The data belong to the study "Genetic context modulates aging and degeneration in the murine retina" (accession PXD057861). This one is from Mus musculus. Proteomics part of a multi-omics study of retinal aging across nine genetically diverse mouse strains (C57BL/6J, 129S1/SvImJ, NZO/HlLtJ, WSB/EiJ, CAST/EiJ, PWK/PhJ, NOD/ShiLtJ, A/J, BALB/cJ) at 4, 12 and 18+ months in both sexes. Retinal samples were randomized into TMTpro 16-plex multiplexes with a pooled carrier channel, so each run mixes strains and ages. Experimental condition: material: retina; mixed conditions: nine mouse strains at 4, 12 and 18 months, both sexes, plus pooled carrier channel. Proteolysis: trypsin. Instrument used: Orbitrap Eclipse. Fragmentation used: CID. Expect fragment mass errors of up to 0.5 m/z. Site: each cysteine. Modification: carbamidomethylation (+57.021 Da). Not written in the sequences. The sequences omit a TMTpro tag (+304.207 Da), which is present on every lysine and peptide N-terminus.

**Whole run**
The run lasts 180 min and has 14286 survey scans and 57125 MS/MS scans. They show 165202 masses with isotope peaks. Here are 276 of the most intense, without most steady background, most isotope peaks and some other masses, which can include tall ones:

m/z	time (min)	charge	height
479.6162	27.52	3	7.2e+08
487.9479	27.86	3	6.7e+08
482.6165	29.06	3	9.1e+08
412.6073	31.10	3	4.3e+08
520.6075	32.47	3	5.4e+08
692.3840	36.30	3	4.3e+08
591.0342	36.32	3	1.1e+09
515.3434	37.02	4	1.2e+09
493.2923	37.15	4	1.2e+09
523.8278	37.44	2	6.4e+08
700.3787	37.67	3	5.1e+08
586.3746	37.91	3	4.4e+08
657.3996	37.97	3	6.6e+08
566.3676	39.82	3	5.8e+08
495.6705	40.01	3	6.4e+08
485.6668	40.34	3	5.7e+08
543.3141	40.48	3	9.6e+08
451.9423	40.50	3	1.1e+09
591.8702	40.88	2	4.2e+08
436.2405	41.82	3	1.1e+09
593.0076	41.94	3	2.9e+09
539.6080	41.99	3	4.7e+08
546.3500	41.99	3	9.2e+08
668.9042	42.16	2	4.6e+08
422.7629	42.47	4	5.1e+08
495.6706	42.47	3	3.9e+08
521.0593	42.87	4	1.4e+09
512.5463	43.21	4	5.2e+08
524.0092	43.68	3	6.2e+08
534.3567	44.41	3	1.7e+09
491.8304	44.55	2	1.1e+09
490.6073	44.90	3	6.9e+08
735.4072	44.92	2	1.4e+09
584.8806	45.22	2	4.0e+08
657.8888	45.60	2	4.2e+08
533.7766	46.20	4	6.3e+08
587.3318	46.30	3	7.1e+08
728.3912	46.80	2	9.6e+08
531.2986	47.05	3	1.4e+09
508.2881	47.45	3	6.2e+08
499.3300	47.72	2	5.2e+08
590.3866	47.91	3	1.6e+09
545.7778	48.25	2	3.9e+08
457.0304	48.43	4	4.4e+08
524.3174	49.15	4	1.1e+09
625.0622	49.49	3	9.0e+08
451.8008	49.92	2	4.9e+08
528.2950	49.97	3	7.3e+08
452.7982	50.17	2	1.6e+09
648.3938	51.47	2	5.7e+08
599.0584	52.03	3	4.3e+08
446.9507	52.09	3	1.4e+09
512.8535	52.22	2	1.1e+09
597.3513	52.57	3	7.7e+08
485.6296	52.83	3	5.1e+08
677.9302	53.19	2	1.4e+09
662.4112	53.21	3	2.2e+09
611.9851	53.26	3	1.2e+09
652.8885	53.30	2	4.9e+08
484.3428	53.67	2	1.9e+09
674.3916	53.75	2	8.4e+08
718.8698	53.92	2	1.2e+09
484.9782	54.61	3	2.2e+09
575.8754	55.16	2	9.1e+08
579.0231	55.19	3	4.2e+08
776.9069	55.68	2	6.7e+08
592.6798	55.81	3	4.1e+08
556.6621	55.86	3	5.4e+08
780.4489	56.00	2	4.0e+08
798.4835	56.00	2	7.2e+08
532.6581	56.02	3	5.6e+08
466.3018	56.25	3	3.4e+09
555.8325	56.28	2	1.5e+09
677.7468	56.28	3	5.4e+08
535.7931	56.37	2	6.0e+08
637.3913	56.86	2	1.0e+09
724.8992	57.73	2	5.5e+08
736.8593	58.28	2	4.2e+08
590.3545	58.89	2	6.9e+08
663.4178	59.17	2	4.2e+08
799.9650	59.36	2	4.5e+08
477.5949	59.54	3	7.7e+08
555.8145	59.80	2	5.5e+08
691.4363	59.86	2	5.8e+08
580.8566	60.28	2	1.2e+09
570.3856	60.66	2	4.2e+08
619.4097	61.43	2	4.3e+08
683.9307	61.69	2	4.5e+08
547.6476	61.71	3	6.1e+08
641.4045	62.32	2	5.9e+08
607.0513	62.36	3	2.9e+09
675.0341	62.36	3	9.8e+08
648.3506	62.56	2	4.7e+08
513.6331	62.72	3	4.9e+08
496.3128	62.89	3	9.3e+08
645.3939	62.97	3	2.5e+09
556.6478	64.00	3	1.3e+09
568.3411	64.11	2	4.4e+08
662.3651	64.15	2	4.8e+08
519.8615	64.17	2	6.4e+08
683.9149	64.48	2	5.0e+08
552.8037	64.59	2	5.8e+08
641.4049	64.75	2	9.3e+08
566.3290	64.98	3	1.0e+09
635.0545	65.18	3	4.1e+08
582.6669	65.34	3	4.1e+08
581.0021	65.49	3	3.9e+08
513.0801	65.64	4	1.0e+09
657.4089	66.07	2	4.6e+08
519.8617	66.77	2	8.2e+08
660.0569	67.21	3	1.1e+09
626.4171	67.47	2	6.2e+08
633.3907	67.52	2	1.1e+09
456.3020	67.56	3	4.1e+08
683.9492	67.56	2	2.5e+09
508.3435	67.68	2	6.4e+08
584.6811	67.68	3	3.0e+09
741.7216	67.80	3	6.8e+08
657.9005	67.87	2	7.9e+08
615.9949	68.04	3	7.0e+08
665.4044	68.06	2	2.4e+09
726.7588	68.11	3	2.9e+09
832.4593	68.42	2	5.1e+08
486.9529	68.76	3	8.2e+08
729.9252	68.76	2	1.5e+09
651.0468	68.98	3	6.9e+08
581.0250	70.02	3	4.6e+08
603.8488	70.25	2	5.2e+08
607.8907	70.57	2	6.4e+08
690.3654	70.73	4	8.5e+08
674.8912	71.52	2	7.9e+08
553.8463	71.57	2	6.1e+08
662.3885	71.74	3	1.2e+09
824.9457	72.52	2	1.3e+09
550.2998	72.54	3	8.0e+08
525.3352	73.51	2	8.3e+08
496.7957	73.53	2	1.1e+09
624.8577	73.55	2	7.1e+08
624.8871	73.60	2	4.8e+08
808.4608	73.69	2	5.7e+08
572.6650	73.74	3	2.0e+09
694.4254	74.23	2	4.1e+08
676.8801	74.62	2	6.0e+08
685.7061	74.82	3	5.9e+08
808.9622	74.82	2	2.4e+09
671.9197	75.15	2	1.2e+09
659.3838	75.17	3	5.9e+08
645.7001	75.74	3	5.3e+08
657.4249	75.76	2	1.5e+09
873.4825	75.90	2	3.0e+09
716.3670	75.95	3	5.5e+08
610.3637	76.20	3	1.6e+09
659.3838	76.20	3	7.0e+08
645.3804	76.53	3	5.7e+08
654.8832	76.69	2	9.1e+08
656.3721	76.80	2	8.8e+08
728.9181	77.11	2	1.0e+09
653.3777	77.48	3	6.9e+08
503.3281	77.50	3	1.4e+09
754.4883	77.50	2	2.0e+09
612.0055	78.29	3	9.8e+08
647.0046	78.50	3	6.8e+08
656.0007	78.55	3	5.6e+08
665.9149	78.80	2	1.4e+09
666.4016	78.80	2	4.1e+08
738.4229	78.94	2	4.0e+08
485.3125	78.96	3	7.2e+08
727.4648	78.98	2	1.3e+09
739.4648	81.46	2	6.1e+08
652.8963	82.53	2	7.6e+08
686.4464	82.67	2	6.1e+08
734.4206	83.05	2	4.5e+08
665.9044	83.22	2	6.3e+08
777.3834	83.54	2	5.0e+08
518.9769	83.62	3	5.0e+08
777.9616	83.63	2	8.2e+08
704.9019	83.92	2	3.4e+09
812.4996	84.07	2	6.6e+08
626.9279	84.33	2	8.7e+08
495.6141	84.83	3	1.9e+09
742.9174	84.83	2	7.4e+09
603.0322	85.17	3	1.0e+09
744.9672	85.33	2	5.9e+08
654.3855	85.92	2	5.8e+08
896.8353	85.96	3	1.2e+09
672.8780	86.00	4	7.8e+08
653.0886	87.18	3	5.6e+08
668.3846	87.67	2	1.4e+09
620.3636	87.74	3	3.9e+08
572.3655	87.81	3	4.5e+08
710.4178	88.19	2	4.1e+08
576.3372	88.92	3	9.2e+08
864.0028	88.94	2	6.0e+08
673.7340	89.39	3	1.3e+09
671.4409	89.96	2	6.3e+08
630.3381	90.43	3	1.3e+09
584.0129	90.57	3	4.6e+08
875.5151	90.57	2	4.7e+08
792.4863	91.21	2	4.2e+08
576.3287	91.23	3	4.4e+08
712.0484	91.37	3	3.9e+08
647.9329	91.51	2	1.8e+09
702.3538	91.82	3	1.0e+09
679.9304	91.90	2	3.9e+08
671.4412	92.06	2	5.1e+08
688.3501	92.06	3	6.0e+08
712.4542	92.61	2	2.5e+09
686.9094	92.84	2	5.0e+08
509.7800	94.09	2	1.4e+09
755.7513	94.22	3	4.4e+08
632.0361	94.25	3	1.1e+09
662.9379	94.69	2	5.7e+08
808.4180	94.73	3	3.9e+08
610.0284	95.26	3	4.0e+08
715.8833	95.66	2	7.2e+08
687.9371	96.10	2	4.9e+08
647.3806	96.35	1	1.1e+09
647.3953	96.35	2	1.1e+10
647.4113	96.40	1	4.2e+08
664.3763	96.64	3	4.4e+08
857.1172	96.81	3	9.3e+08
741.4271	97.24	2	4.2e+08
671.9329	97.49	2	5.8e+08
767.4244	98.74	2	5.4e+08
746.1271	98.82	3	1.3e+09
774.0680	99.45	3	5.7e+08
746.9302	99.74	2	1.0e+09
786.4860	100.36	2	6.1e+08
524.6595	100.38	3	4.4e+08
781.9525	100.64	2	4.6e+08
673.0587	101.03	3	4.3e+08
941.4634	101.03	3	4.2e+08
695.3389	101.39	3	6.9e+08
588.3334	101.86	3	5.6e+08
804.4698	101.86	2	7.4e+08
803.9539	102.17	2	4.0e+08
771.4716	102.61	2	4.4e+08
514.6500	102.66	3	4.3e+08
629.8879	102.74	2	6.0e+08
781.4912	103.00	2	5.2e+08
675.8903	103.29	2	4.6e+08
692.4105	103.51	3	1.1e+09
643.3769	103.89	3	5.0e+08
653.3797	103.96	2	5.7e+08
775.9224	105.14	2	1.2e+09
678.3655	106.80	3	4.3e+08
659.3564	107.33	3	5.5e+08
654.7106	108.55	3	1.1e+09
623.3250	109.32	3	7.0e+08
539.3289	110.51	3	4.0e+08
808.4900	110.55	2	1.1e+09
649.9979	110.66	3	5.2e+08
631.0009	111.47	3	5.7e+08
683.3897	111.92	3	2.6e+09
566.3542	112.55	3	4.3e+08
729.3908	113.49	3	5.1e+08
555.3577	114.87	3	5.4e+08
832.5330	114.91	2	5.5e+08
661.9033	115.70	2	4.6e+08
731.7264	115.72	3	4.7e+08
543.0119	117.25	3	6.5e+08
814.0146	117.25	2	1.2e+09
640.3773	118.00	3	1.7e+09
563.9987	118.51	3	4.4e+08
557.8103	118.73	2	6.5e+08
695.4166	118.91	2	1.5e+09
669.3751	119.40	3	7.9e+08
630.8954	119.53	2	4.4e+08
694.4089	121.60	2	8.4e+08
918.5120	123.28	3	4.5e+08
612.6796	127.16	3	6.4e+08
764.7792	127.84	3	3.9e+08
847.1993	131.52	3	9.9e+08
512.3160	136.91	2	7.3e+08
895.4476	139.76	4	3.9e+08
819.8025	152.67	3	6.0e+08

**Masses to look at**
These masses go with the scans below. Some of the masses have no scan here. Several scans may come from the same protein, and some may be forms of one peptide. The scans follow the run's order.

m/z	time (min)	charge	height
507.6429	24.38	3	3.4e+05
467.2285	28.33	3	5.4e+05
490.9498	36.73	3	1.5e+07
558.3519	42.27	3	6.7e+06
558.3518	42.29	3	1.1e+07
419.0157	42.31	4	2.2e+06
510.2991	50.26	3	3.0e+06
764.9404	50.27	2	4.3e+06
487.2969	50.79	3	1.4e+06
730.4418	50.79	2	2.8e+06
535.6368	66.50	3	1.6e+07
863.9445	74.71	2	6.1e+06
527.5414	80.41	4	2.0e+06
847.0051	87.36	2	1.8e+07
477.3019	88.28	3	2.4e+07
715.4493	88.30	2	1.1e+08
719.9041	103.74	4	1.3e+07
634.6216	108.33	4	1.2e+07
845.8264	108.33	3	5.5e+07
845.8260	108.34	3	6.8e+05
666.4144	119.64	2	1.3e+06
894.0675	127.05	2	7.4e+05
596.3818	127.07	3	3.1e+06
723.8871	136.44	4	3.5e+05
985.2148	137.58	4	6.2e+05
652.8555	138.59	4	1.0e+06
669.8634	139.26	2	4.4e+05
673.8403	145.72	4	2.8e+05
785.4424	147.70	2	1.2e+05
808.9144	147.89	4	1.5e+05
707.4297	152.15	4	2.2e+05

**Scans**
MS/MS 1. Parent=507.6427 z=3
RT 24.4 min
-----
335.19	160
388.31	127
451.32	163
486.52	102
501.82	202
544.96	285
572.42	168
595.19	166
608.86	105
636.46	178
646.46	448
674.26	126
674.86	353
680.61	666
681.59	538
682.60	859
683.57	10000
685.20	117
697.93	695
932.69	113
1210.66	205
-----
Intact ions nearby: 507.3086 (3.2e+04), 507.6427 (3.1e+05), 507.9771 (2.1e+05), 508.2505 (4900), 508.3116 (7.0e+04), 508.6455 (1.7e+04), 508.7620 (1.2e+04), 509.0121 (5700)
Identified fragments:
m/z 544.96: y7(2+)
m/z 501.82: precursor-H2O(3+)
m/z 636.46: y3
m/z 451.32: y1
m/z 932.69: y6
First choice: QRPAQGQK (0.90)
Source protein: Tubby-related protein 1 (Tulp1, Q9Z273)

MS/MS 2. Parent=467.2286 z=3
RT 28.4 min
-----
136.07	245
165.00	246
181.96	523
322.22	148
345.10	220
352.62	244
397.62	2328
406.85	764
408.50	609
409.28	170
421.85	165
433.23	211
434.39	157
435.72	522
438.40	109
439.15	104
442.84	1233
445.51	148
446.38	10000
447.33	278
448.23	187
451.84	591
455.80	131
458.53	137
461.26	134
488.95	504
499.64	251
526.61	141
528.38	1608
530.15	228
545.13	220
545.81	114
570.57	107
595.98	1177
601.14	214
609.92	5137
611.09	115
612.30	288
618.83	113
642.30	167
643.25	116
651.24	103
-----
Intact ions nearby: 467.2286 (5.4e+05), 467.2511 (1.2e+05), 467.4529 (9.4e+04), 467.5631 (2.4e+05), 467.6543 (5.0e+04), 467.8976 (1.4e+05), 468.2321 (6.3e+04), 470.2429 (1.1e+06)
Identified fragments:
m/z 609.92: b7(2+)
m/z 528.38: b6(2+)
m/z 181.96: y1
m/z 435.72: b4(2+)
m/z 499.64: b5(2+)
m/z 136.07: imm Y
m/z 530.15: y4
m/z 345.10: y2
m/z 433.23: b1
First choice: QHYHQGYY (0.99)
Source protein: Heterogeneous nuclear ribonucleoprotein U (Hnrnpu, Q8VEK3)

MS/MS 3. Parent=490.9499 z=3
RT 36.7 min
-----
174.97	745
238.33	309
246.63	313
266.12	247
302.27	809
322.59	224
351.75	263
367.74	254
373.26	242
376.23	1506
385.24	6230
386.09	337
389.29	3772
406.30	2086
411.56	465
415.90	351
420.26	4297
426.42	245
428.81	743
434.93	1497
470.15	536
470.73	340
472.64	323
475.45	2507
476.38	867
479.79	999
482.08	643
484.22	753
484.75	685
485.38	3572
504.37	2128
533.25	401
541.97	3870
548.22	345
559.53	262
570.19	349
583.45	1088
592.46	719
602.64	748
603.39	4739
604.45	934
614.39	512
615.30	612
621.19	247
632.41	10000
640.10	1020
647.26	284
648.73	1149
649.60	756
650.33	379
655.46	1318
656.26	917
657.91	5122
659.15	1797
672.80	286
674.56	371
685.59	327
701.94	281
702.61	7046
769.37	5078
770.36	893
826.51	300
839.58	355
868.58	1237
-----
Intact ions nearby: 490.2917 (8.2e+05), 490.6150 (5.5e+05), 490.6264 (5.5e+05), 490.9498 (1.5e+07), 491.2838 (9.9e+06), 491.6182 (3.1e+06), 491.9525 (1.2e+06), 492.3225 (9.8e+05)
Identified fragments:
m/z 632.41: y5
m/z 702.61: b4
m/z 385.24: y6(2+)
m/z 769.37: y6
m/z 603.39: b3
m/z 420.26: b5(2+)
m/z 541.97: b7(2+)
m/z 389.29: y3
m/z 485.38: precursor-H2O(3+)
m/z 475.45: b2
m/z 504.37: y4
m/z 376.23: b1
m/z 434.93: y7(2+)
m/z 868.58: y7
m/z 648.73: b9(2+)
m/z 583.45: b8-H2O(2+)
m/z 640.10: b9-H2O(2+)
m/z 604.45: b3 iso1
m/z 770.36: y6 iso1
m/z 476.38: b2 iso1
m/z 302.27: b3(2+)
m/z 592.46: b8(2+)
m/z 839.58: b5
First choice: AVQVHQDTLR (0.99)
Source protein: Protein argonaute-2 (Ago2, Q8CJG0) (or a close relative)

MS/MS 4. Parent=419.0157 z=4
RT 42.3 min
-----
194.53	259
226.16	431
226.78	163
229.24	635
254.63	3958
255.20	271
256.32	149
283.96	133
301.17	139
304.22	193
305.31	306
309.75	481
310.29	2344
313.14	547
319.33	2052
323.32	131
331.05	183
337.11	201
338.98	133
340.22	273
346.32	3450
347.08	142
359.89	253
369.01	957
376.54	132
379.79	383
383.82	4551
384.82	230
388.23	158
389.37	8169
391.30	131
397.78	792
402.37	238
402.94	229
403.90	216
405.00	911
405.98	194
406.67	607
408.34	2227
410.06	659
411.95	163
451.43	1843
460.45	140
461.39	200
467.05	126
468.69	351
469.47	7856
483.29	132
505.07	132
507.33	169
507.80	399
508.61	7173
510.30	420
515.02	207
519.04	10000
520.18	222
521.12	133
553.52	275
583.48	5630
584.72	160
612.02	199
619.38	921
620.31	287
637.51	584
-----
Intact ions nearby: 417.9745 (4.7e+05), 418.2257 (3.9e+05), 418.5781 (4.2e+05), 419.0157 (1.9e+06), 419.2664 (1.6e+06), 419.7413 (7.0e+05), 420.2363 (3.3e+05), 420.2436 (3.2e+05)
Identified fragments:
m/z 519.04: b4(2+)
m/z 508.61: y2
m/z 583.48: b5(2+)
m/z 319.33: y3(2+)
m/z 451.43: y1
m/z 369.01: y4(2+)
m/z 619.38: y3-H2O
m/z 405.00: b2(2+)
m/z 637.51: y3
m/z 620.31: y3-H2O iso1
First choice: KAEVEGK (0.90); alternatively ALKDEGK (0.05)
Source protein: Heterogeneous nuclear ribonucleoprotein U (Hnrnpu, Q8VEK3)

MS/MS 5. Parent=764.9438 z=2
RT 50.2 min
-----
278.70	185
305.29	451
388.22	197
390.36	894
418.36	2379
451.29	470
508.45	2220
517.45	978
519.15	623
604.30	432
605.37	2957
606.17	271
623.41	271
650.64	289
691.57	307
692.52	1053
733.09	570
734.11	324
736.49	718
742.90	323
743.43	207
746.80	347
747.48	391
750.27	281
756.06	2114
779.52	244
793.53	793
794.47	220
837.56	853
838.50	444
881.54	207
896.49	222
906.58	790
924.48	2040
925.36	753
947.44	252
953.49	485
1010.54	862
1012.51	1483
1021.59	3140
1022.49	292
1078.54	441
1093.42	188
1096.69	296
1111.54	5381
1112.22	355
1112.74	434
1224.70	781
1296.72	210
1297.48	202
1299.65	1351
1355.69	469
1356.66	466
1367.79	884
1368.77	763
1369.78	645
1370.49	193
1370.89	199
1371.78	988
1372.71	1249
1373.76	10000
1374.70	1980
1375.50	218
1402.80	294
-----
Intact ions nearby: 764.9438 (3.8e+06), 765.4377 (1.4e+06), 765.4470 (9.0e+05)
Identified fragments:
m/z 1111.54: y8
m/z 1021.59: b7
m/z 605.37: y3-H2O
m/z 418.36: b1
m/z 508.45: y2
m/z 756.06: precursor-H2O(2+)
m/z 1012.51: y7
m/z 517.45: b2
m/z 390.36: a1
m/z 906.58: b6
m/z 451.29: y1
m/z 1078.54: b8
m/z 604.30: b3
m/z 691.57: b4
m/z 1022.49: b7 iso1
m/z 623.41: y3
First choice: IVSSSQDGK (0.99)
Source protein: Guanine nucleotide-binding protein subunit beta-5 (Gnb5, P62881)

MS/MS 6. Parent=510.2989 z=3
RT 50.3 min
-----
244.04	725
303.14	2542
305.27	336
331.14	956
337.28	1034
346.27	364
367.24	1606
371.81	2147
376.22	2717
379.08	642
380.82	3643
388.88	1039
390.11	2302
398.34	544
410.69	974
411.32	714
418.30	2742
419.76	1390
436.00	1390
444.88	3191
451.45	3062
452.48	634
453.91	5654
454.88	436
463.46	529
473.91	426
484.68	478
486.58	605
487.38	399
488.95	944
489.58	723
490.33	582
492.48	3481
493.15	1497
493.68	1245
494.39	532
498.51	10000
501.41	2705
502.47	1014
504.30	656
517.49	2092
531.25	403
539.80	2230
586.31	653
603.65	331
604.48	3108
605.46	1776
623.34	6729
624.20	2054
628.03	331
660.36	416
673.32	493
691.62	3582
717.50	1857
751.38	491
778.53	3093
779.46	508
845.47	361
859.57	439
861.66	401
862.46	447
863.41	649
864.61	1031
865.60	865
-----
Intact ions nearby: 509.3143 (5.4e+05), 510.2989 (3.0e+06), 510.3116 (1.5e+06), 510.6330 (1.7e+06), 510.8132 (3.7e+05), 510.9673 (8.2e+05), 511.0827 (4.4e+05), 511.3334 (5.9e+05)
The same neutral mass as scan 5, at another charge and at about the same time. The peaks in common include that scan's b1, b2, b3, b4, y1 and y3.
Identified fragments:
m/z 623.34: y3
m/z 453.91: b6(2+)
m/z 380.82: b5-H2O(2+)
m/z 691.62: b4
m/z 444.88: b6-H2O(2+)
m/z 604.48: b3
m/z 778.53: b5
m/z 451.45: y1
m/z 418.30: b1
m/z 376.22: y4(2+)
m/z 390.11: b5(2+)
m/z 539.80: b8(2+)
m/z 517.49: b2
m/z 624.20: y3 iso1
m/z 419.76: y5(2+)
m/z 337.28: b4-H2O(2+)
m/z 452.48: y1 iso1
m/z 463.46: y6(2+)
m/z 779.46: b5 iso1
m/z 751.38: y4
m/z 346.27: b4(2+)
First choice: IVSSSQDGK (0.99)
Source protein: Guanine nucleotide-binding protein subunit beta-5 (Gnb5, P62881)

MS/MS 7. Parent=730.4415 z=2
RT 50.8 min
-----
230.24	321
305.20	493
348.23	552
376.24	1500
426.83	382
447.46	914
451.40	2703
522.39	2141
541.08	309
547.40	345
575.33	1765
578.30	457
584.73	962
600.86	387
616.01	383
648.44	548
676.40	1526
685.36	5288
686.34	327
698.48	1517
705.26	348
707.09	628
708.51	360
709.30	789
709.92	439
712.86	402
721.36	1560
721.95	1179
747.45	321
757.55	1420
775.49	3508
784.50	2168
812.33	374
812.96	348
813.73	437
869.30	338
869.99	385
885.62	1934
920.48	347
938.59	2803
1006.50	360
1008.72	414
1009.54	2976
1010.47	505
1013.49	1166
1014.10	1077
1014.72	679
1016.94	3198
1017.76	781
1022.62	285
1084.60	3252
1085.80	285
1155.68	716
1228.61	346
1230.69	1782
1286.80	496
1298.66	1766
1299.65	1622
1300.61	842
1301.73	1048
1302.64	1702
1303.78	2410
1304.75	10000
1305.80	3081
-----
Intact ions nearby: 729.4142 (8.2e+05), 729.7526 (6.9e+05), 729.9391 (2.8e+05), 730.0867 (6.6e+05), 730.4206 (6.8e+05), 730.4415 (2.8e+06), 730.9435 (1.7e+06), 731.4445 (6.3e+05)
Identified fragments:
m/z 685.36: y3
m/z 775.49: b5
m/z 1084.60: y7
m/z 1009.54: b7
m/z 938.59: b6
m/z 451.40: y1
m/z 784.50: y4
m/z 522.39: y2
m/z 885.62: y5
m/z 575.33: b3
m/z 721.36: precursor-H2O(2+)
m/z 676.40: b4
m/z 376.24: b1
m/z 757.55: b5-H2O
m/z 1013.49: y6
m/z 447.46: b2
m/z 348.23: a1
m/z 648.44: a4
m/z 1010.47: b7 iso1
m/z 920.48: b6-H2O
m/z 547.40: a3
m/z 686.34: y3 iso1
m/z 747.45: a5
m/z 1085.80: y7 iso1
First choice: AAQTVYAK (0.99)
Source protein: Tubby-related protein 1 (Tulp1, Q9Z273)

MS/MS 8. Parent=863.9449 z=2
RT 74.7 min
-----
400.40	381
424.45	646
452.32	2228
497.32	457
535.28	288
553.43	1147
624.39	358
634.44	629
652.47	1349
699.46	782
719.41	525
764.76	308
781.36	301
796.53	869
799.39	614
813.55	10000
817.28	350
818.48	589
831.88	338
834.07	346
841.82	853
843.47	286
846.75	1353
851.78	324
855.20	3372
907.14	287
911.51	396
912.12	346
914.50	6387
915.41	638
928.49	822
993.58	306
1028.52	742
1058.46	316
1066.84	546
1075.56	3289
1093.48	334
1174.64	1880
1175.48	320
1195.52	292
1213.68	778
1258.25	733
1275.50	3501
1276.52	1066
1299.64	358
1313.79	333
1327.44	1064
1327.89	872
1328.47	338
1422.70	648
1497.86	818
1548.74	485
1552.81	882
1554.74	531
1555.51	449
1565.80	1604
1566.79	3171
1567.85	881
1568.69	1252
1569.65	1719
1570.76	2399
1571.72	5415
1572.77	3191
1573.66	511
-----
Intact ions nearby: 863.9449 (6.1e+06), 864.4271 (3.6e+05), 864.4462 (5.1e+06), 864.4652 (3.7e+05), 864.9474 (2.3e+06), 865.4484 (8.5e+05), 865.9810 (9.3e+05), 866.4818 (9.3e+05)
Identified fragments:
m/z 813.55: y7
m/z 914.50: b5
m/z 1275.50: y11
m/z 855.20: precursor-H2O(2+)
m/z 1075.56: y9
m/z 452.32: b1
m/z 1174.64: y10
m/z 652.47: b3
m/z 553.43: b2
m/z 1276.52: y11 iso1
m/z 1552.81: b11
m/z 1327.89: b9
m/z 796.53: y7-NH3
m/z 928.49: y8
m/z 699.46: y6
m/z 1213.68: b8
m/z 1028.52: b6
m/z 424.45: a1
m/z 915.41: b5 iso1
m/z 634.44: b3-H2O
m/z 799.39: b4
m/z 497.32: y4-NH3
m/z 911.51: y8-NH3
m/z 400.40: y3
m/z 1175.48: y10 iso1
m/z 1058.46: y9-NH3
m/z 535.28: b2-H2O
First choice: FTVFDNGQNPQR (0.99)
Source protein: Tubby-related protein 1 (Tulp1, Q9Z273)

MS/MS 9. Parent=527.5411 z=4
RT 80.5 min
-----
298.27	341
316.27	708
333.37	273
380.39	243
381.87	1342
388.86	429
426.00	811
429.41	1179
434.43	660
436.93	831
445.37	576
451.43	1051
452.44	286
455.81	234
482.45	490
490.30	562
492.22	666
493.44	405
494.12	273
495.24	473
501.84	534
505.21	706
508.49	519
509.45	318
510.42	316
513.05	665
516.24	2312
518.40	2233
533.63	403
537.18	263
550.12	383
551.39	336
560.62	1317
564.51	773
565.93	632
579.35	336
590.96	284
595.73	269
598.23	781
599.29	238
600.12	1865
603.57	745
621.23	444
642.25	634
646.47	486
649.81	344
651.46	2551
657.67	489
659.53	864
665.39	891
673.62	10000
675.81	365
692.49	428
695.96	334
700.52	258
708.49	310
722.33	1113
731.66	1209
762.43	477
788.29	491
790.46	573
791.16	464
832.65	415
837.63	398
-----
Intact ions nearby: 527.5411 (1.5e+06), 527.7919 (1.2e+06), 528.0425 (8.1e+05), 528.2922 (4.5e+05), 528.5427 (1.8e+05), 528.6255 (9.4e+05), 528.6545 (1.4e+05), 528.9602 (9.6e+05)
Identified fragments:
m/z 673.62: b9(2+)
m/z 600.12: b8(2+)
m/z 381.87: y6(2+)
m/z 560.62: y9(2+) or b12(3+)
m/z 731.66: y12(2+)
m/z 429.41: y3
m/z 722.33: b10(2+)
m/z 665.39: y5
m/z 316.27: y2
m/z 434.43: b1
m/z 646.47: b3
m/z 762.43: y6
m/z 832.65: b5
First choice: EVLADRPLFPHVLCH (0.99)
Source protein: Heterogeneous nuclear ribonucleoprotein U (Hnrnpu, Q8VEK3)

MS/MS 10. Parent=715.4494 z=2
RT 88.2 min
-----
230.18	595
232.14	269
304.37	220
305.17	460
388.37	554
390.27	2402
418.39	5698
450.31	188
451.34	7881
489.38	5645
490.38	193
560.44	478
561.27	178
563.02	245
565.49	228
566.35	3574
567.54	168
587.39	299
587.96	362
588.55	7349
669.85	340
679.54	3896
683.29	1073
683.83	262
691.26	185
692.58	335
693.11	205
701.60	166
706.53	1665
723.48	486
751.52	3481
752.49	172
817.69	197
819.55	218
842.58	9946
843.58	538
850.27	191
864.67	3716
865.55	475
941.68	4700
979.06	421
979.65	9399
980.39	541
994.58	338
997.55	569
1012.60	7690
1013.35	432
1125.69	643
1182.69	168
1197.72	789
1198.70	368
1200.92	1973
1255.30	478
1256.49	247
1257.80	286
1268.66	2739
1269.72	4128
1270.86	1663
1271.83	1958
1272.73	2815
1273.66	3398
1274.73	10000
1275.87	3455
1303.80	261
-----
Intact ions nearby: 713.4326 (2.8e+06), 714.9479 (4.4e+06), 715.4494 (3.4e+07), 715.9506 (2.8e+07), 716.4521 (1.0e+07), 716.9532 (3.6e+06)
Identified fragments:
m/z 842.58: y4
m/z 979.65: b6
m/z 451.34: y1
m/z 1012.60: y6
m/z 588.55: b3
m/z 418.39: b1
m/z 489.38: b2
m/z 941.68: y5
m/z 679.54: y3
m/z 864.67: b5
m/z 566.35: y2
m/z 751.52: b4
m/z 390.27: a1
m/z 706.53: precursor-H2O(2+)
m/z 843.58: y4 iso1
m/z 723.48: a4
m/z 560.44: a3
m/z 865.55: b5 iso1
m/z 994.58: y6-H2O
m/z 490.38: b2 iso1
m/z 752.49: b4 iso1
m/z 567.54: y2 iso1
First choice: LAVYIDK (0.99)
Source protein: Lamin-B1 (Lmnb1, P14733)

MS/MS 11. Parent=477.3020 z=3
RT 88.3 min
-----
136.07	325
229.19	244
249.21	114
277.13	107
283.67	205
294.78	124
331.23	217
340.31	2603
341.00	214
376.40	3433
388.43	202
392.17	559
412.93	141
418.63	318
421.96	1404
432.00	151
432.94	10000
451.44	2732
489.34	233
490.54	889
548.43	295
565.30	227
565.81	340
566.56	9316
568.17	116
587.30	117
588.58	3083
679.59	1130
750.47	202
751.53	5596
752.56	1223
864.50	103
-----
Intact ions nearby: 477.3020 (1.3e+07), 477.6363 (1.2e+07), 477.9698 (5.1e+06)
The same neutral mass as scan 10, in a different charge state and at about the same time. Shared peaks include scan 10's b1, b2, b3, b4, y1, y2 and y3.
Identified fragments:
m/z 432.94: b5(2+)
m/z 566.56: y2
m/z 751.53: b4
m/z 376.40: b4(2+)
m/z 588.58: b3
m/z 451.44: y1
m/z 340.31: y3(2+)
m/z 421.96: y4(2+)
m/z 752.56: b4 iso1
m/z 679.59: y3
m/z 490.54: b6(2+)
m/z 136.07: imm Y
m/z 418.63: b1
m/z 548.43: y2-H2O
m/z 489.34: b2
First choice: LAVYIDK (0.99)
Source protein: Lamin-B1 (Lmnb1, P14733)

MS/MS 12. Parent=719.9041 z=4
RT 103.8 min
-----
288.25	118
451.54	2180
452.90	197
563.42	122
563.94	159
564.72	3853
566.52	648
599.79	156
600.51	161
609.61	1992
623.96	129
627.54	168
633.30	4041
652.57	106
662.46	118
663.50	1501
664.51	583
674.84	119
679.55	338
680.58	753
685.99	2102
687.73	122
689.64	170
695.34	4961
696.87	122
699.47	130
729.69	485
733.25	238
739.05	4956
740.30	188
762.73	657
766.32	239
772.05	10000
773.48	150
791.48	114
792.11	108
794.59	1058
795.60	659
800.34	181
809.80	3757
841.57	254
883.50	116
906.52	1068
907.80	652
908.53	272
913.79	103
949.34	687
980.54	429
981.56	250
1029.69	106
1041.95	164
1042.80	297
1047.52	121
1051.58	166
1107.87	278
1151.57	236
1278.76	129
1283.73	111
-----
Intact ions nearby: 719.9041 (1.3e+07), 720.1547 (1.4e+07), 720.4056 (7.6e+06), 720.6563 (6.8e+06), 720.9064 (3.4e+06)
Identified fragments:
m/z 772.05: b14(3+)
m/z 695.34: b12(3+)
m/z 739.05: b13(3+)
m/z 633.30: b11(3+)
m/z 564.72: y2
m/z 809.80: b15(3+)
m/z 451.54: y1
m/z 609.61: b10(3+)
m/z 663.50: y3
m/z 794.59: y4
m/z 949.34: b11(2+)
m/z 795.60: y4 iso1
m/z 566.52: b9(3+)
m/z 664.51: y3 iso1
m/z 980.54: y5
m/z 679.55: y12(3+)
m/z 1107.87: b13(2+)
m/z 841.57: b4
m/z 981.56: y5 iso1
First choice: FFLENGKHDEAWMVLK (0.99)
Source protein: Synaptic vesicle glycoprotein 2A (Sv2a, Q9JIS5)

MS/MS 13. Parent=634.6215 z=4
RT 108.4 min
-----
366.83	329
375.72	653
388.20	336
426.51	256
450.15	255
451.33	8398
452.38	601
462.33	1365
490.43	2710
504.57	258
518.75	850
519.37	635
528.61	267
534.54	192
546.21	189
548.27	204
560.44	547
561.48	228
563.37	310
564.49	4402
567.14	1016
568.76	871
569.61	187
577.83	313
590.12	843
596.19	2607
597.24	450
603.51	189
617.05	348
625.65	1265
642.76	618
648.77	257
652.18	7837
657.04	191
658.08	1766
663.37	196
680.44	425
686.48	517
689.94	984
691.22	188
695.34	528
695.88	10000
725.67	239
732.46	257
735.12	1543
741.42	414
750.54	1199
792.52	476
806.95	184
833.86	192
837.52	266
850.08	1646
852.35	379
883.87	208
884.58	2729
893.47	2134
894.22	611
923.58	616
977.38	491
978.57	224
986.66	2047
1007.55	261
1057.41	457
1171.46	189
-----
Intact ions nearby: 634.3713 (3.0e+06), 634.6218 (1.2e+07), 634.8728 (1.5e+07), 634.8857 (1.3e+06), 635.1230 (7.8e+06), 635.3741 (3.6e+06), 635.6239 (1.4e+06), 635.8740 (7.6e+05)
Identified fragments:
m/z 451.33: y1
m/z 564.49: y2
m/z 884.58: b11-H2O(2+)
m/z 893.47: b11(2+)
m/z 986.66: b12(2+)
m/z 850.08: b10(2+)
m/z 735.12: b8(2+)
m/z 462.33: b6(2+)
m/z 750.54: y3
m/z 518.75: b7(2+)
m/z 923.58: b6
m/z 452.38: y1 iso1
m/z 560.44: b3
m/z 792.52: b9(2+)
m/z 837.52: y4
m/z 561.48: b3 iso1
First choice: VGVYEALKDDSWLK (0.99)
Source protein: Malate dehydrogenase, cytoplasmic (Mdh1, P14152)

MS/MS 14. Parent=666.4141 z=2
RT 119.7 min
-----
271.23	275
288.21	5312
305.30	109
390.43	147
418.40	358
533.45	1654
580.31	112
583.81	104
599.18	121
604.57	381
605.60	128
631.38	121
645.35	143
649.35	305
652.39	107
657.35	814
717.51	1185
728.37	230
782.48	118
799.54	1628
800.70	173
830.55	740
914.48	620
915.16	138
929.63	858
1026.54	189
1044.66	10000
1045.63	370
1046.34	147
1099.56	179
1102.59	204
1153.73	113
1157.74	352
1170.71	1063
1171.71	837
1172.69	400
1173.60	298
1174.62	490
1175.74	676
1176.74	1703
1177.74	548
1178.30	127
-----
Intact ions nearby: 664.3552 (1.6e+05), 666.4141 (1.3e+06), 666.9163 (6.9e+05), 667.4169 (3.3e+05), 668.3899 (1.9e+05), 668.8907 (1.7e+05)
Identified fragments:
m/z 1044.66: b7
m/z 288.21: y2
m/z 533.45: b2
m/z 799.54: y7
m/z 717.51: b4
m/z 929.63: b6
m/z 657.35: precursor-H2O(2+)
m/z 830.55: b5
m/z 914.48: y8
m/z 604.57: b3
m/z 1045.63: b7 iso1
m/z 418.40: b1
m/z 1157.74: b8
m/z 271.23: y2-NH3
m/z 728.37: y6
m/z 800.70: y7 iso1
m/z 605.60: b3 iso1
First choice: LDAILVDLR (0.99)
Source protein: Beta-1,3-galactosyltransferase 6 (B3galt6, Q91Z92)

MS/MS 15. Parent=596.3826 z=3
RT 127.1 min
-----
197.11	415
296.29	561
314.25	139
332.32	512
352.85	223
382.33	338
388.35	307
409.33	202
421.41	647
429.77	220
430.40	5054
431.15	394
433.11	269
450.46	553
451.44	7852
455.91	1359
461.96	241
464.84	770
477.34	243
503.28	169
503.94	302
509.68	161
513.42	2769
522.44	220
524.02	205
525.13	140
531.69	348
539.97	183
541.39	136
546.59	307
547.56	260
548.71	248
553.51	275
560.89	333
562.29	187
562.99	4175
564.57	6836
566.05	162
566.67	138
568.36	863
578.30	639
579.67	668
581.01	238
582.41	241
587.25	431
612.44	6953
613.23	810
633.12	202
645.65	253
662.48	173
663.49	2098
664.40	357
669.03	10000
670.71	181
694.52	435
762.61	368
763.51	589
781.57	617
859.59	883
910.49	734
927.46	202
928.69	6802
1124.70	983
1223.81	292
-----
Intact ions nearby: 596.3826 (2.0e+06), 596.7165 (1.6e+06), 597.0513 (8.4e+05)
Identified fragments:
m/z 669.03: b9(2+)
m/z 451.44: y1
m/z 612.44: b8(2+)
m/z 564.57: y2
m/z 928.69: b5
m/z 430.40: y5(2+)
m/z 562.99: b7(2+)
m/z 513.42: b6(2+) or b2-H2O
m/z 663.49: y3
m/z 455.91: b5-H2O(2+)
m/z 1124.70: b7
m/z 859.59: y5
m/z 464.84: b5(2+)
m/z 781.57: b4
m/z 763.51: b4-H2O
m/z 332.32: y3(2+)
m/z 694.52: b3
m/z 762.61: y4
m/z 664.40: y3 iso1
m/z 503.94: y6(2+)
m/z 1223.81: b8
First choice: LLYSFPVVIK (0.99)
Source protein: Malate dehydrogenase, cytoplasmic (Mdh1, P14152)

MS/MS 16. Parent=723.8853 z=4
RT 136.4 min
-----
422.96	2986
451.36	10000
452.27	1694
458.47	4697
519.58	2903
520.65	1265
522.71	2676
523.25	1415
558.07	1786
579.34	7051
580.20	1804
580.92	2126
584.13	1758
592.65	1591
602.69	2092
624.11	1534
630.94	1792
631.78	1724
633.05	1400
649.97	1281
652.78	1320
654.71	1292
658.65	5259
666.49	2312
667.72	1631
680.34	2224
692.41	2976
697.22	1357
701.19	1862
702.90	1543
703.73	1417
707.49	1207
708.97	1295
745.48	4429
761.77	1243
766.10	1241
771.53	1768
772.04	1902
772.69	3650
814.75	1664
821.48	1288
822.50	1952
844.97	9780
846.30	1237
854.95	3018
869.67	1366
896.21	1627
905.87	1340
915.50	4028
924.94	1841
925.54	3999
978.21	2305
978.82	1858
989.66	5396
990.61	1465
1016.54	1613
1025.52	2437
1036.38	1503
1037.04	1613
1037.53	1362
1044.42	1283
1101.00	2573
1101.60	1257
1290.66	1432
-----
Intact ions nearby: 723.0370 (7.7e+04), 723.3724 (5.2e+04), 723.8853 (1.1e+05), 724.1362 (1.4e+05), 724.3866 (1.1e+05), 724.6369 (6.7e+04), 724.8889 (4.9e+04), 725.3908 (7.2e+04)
Identified fragments:
m/z 451.36: y1
m/z 844.97: y11(2+)
m/z 579.34: y2
m/z 989.66: y13(2+)
m/z 458.47: b6(2+)
m/z 745.48: b4
m/z 915.50: b6
m/z 854.95: b12(2+)
m/z 692.41: y3
m/z 1101.00: b16(2+)
m/z 978.21: b14-H2O(2+)
m/z 924.94: y12(2+)
m/z 580.20: y2 iso1
m/z 771.53: y10(2+)
m/z 452.27: y1 iso1
m/z 821.48: y4
m/z 1044.42: b7
First choice: TLPEVAECFDEITYVELQK (0.99)
Source protein: Heterogeneous nuclear ribonucleoprotein U (Hnrnpu, Q8VEK3)

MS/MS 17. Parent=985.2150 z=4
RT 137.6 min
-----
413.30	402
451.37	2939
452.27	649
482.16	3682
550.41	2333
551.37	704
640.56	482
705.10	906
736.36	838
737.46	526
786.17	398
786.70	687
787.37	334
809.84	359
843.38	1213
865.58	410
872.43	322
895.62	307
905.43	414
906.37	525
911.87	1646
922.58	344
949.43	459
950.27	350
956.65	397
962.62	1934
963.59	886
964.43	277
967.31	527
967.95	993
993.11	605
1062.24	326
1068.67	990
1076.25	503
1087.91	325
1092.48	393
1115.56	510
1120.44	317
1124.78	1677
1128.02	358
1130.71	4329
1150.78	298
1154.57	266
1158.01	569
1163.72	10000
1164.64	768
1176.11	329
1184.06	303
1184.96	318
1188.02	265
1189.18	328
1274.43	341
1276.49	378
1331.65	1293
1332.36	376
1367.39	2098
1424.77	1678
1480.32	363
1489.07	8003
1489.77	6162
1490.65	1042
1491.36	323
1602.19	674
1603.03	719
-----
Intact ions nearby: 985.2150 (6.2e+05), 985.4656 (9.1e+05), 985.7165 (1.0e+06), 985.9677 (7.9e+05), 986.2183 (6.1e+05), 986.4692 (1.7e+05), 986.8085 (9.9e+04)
Identified fragments:
m/z 1489.07: b24(2+)
m/z 482.16: y5(2+)
m/z 451.37: y1
m/z 550.41: y2
m/z 962.62: y5
m/z 967.95: y22(3+)
m/z 705.10: b10(2+)
m/z 963.59: y5 iso1
m/z 736.36: y3
m/z 551.37: y2 iso1
m/z 452.27: y1 iso1
m/z 1076.25: b16(2+)
m/z 905.43: b6-NH3
m/z 865.58: y4
m/z 922.58: b6
m/z 1184.06: y18(2+)
m/z 1150.78: b8
m/z 1188.02: b18(2+)
First choice: NADGFIDLEEYIGDMYSHDGNADEPEWVK (0.90)
Source protein: Calumenin (Calu, O35887)

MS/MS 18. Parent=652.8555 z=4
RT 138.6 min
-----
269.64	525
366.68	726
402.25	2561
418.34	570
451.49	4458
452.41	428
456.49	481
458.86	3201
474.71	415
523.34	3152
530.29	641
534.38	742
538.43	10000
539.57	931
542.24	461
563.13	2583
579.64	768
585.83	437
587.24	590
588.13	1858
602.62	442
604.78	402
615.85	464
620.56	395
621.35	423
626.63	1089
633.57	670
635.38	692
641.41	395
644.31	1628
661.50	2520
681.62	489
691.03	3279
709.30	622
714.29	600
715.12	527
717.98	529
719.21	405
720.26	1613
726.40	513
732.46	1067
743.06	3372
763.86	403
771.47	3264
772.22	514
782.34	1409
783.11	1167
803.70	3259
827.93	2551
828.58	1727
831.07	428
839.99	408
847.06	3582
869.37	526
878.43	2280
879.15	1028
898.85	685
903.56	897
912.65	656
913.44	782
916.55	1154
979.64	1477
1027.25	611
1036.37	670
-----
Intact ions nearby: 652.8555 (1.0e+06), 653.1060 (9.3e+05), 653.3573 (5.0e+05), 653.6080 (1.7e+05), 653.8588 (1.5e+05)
Identified fragments:
m/z 538.43: y2
m/z 451.49: y1
m/z 847.06: y12(2+)
m/z 743.06: b10(2+)
m/z 771.47: b11(2+)
m/z 803.70: b5
m/z 458.86: b6(2+)
m/z 523.34: b7(2+)
m/z 563.13: y8(2+)
m/z 402.25: b5(2+)
m/z 827.93: b12(2+)
m/z 661.50: b9(2+)
m/z 878.43: b13(2+)
m/z 588.13: b8(2+)
m/z 644.31: y9(2+)
m/z 979.64: b15(2+)
m/z 782.34: y11(2+)
m/z 916.55: b6
m/z 732.46: b4
m/z 539.57: y2 iso1
m/z 903.56: y13(2+)
m/z 633.57: y3-H2O
m/z 418.34: b1
m/z 717.98: y10(2+)
m/z 452.41: y1 iso1
First choice: IDAQAIEEFYGLTSDISK (0.99)
Source protein: Ubiquitin carboxyl-terminal hydrolase 12 (Usp12, Q9D9M2) (or a close relative)

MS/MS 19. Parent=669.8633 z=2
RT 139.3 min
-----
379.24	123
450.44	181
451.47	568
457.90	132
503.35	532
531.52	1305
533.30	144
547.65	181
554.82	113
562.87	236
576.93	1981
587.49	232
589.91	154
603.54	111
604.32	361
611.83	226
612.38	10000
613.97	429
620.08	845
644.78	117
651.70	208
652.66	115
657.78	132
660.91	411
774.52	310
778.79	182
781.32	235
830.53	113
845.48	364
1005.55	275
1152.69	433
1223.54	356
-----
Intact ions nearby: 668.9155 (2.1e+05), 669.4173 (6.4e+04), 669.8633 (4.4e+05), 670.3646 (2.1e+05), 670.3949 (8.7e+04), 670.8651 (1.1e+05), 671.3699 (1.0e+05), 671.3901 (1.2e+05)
Identified fragments:
m/z 1152.69: b7
m/z 660.91: precursor-H2O(2+)
m/z 845.48: b5
m/z 1223.54: b8
m/z 774.52: b4
m/z 1005.55: b6
First choice: VWAIACFAP (0.90)
Source protein: Protein argonaute-2 (Ago2, Q8CJG0) (or a close relative)

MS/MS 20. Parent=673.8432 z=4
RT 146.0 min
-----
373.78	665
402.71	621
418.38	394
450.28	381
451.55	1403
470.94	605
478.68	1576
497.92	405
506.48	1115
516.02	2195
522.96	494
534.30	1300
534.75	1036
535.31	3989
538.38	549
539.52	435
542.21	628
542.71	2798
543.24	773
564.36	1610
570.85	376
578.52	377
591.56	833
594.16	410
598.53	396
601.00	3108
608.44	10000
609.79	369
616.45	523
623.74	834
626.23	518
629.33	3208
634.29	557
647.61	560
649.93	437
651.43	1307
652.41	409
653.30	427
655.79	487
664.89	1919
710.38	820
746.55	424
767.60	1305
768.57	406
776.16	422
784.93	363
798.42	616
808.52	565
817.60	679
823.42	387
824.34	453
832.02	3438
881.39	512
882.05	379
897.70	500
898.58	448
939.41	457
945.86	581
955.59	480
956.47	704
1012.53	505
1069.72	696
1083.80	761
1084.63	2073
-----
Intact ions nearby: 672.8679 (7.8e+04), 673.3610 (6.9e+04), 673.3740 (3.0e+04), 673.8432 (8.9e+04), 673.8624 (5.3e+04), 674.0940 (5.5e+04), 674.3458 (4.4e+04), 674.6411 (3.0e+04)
Identified fragments:
m/z 832.02: y13(2+)
m/z 516.02: b8(2+)
m/z 564.36: y4
m/z 651.43: y5
m/z 710.38: y11(2+)
m/z 798.42: y6
m/z 881.39: y14(2+)
m/z 653.30: y10(2+)
m/z 746.55: b5
m/z 652.41: y5 iso1
First choice: ALSLGGQVWGNFLSCFSPEYR (0.90)
Source protein: Synaptic vesicle glycoprotein 2A (Sv2a, Q9JIS5)

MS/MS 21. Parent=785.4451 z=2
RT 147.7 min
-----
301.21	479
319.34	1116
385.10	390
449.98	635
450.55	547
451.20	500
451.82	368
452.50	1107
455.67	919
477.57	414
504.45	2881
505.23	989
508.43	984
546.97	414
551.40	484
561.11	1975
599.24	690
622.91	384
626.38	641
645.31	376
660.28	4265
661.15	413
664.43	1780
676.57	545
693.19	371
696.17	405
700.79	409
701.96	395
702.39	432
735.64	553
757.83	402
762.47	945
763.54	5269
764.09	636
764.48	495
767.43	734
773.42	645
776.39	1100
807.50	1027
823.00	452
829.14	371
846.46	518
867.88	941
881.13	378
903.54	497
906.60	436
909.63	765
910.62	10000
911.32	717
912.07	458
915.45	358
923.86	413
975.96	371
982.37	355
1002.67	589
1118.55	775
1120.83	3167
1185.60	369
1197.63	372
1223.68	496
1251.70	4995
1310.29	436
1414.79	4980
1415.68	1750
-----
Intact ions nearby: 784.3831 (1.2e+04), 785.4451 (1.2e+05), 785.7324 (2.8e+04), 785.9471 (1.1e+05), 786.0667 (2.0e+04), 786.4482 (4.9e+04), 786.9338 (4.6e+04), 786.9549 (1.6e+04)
Identified fragments:
m/z 910.62: b5
m/z 763.54: b4
m/z 1251.70: b8
m/z 1414.79: b9
m/z 660.28: y5
m/z 1120.83: b7
m/z 664.43: b3
m/z 1415.68: b9 iso1
m/z 319.34: y2
m/z 452.50: b1
m/z 776.39: precursor-H2O(2+)
m/z 807.50: y6
m/z 1118.55: y9
m/z 735.64: a4
m/z 551.40: b2
m/z 301.21: y2-H2O
m/z 906.60: y7
m/z 661.15: y5 iso1
First choice: FVLVFPLMYH (0.99)
Source protein: Succinate dehydrogenase cytochrome b560 subunit, mitochondrial (Sdhc, Q9CZB0)

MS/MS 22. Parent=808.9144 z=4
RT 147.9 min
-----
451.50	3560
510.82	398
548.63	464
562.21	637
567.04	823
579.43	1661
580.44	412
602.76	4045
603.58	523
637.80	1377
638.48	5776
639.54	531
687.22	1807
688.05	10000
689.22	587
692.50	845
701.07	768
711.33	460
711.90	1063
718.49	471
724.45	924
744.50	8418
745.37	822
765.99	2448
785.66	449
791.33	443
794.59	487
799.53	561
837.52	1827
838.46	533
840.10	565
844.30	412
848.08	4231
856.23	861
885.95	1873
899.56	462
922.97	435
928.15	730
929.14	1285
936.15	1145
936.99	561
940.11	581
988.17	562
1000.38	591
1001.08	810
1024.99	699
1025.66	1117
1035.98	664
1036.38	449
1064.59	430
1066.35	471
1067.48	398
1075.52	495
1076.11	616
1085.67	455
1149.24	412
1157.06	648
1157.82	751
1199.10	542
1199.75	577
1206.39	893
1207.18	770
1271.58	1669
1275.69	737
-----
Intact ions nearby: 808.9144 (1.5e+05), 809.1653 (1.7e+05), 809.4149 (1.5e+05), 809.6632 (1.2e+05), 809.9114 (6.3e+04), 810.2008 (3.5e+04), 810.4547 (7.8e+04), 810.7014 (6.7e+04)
Identified fragments: none
First choice: not identified

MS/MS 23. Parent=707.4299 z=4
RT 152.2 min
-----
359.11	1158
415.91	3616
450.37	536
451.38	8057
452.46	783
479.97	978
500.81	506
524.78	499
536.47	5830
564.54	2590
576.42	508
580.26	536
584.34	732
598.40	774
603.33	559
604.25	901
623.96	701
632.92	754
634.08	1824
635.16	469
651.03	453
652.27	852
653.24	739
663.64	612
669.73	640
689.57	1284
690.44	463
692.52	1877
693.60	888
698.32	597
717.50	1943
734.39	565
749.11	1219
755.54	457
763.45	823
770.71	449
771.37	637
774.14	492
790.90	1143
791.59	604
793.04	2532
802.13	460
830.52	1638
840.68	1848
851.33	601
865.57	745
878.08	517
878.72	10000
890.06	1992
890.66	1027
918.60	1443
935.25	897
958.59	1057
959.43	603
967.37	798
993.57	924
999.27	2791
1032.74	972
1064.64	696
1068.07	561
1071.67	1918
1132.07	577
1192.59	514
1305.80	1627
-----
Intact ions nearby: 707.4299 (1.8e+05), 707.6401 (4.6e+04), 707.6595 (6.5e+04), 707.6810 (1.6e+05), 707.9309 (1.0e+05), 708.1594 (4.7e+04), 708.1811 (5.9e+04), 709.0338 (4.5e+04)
Identified fragments:
m/z 878.72: y14(2+)
m/z 451.38: y1
m/z 536.47: b7(2+)
m/z 415.91: b5(2+)
m/z 999.27: y16(2+)
m/z 564.54: y2
m/z 890.06: b14(2+)
m/z 717.50: b4
m/z 1071.67: b7
m/z 692.52: y3
m/z 840.68: b13(2+)
m/z 830.52: b5
m/z 918.60: b15(2+)
m/z 790.90: b12(2+)
m/z 958.59: b6
m/z 479.97: b6(2+)
m/z 1032.74: b17(2+)
m/z 604.25: b3
m/z 935.25: y15(2+)
m/z 693.60: y3 iso1
m/z 763.45: y4
m/z 452.46: y1 iso1
m/z 623.96: y9(2+)
m/z 959.43: b6 iso1
m/z 734.39: b11(2+)
m/z 1068.07: b18(2+)
m/z 576.42: a3
First choice: NGQLIQLPVAEIVVGDIAQIK (0.99)
Source protein: Plasma membrane calcium-transporting ATPase 4 (Atp2b4, Q6Q477)

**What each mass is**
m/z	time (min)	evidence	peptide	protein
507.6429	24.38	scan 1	QRPAQGQK	Tulp1
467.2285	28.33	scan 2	QHYHQGYY	Hnrnpu
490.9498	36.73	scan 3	AVQVHQDTLR	Ago2 (or a close relative)
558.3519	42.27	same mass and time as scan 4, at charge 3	KAEVEGK	Hnrnpu
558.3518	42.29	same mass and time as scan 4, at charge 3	KAEVEGK	Hnrnpu
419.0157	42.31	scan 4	KAEVEGK	Hnrnpu
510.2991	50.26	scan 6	IVSSSQDGK	Gnb5
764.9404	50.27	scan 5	IVSSSQDGK	Gnb5
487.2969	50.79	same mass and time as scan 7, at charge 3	AAQTVYAK	Tulp1
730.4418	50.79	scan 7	AAQTVYAK	Tulp1
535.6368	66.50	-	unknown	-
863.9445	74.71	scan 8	FTVFDNGQNPQR	Tulp1
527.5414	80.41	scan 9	EVLADRPLFPHVLCH	Hnrnpu
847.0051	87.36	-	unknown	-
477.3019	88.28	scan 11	LAVYIDK	Lmnb1
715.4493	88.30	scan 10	LAVYIDK	Lmnb1
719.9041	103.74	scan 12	FFLENGKHDEAWMVLK	Sv2a
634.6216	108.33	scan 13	VGVYEALKDDSWLK	Mdh1
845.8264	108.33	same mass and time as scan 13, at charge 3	VGVYEALKDDSWLK	Mdh1
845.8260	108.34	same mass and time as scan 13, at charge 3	VGVYEALKDDSWLK	Mdh1
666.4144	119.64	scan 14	LDAILVDLR	B3galt6
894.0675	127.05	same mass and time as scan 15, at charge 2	LLYSFPVVIK	Mdh1
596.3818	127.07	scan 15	LLYSFPVVIK	Mdh1
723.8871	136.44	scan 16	TLPEVAECFDEITYVELQK	Hnrnpu
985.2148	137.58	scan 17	NADGFIDLEEYIGDMYSHDGNADEPEWVK	Calu
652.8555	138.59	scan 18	IDAQAIEEFYGLTSDISK	Usp12 (or a close relative)
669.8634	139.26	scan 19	VWAIACFAP	Ago2 (or a close relative)
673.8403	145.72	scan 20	ALSLGGQVWGNFLSCFSPEYR	Sv2a
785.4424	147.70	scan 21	FVLVFPLMYH	Sdhc
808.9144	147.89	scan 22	unknown	-
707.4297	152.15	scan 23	NGQLIQLPVAEIVVGDIAQIK	Atp2b4

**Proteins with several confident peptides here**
- Scans 1, 7 and 8: 3 peptides of Tubby-related protein 1 (Tulp1, Q9Z273). These scans cover residues 33-40, 78-85 and 380-391 of its 543 residues.
- Scans 2, 4, 9 and 16: 4 peptides of Heterogeneous nuclear ribonucleoprotein U (Hnrnpu, Q8VEK3). These scans cover residues 413-427, 596-602, 617-635 and 793-800 of its 800 residues.
- Scans 3 and 19: 2 peptides of Protein argonaute-2 (Ago2, Q8CJG0). These scans cover residues 451-459 and 846-855 of its 860 residues. Each could also come from a close relative.
- Scans 12 and 20: 2 peptides of Synaptic vesicle glycoprotein 2A (Sv2a, Q9JIS5). These scans cover residues 360-375 and 424-444 of its 742 residues.
- Scans 13 and 15: 2 peptides of Malate dehydrogenase, cytoplasmic (Mdh1, P14152). These scans cover residues 207-220 and 284-293 of its 334 residues.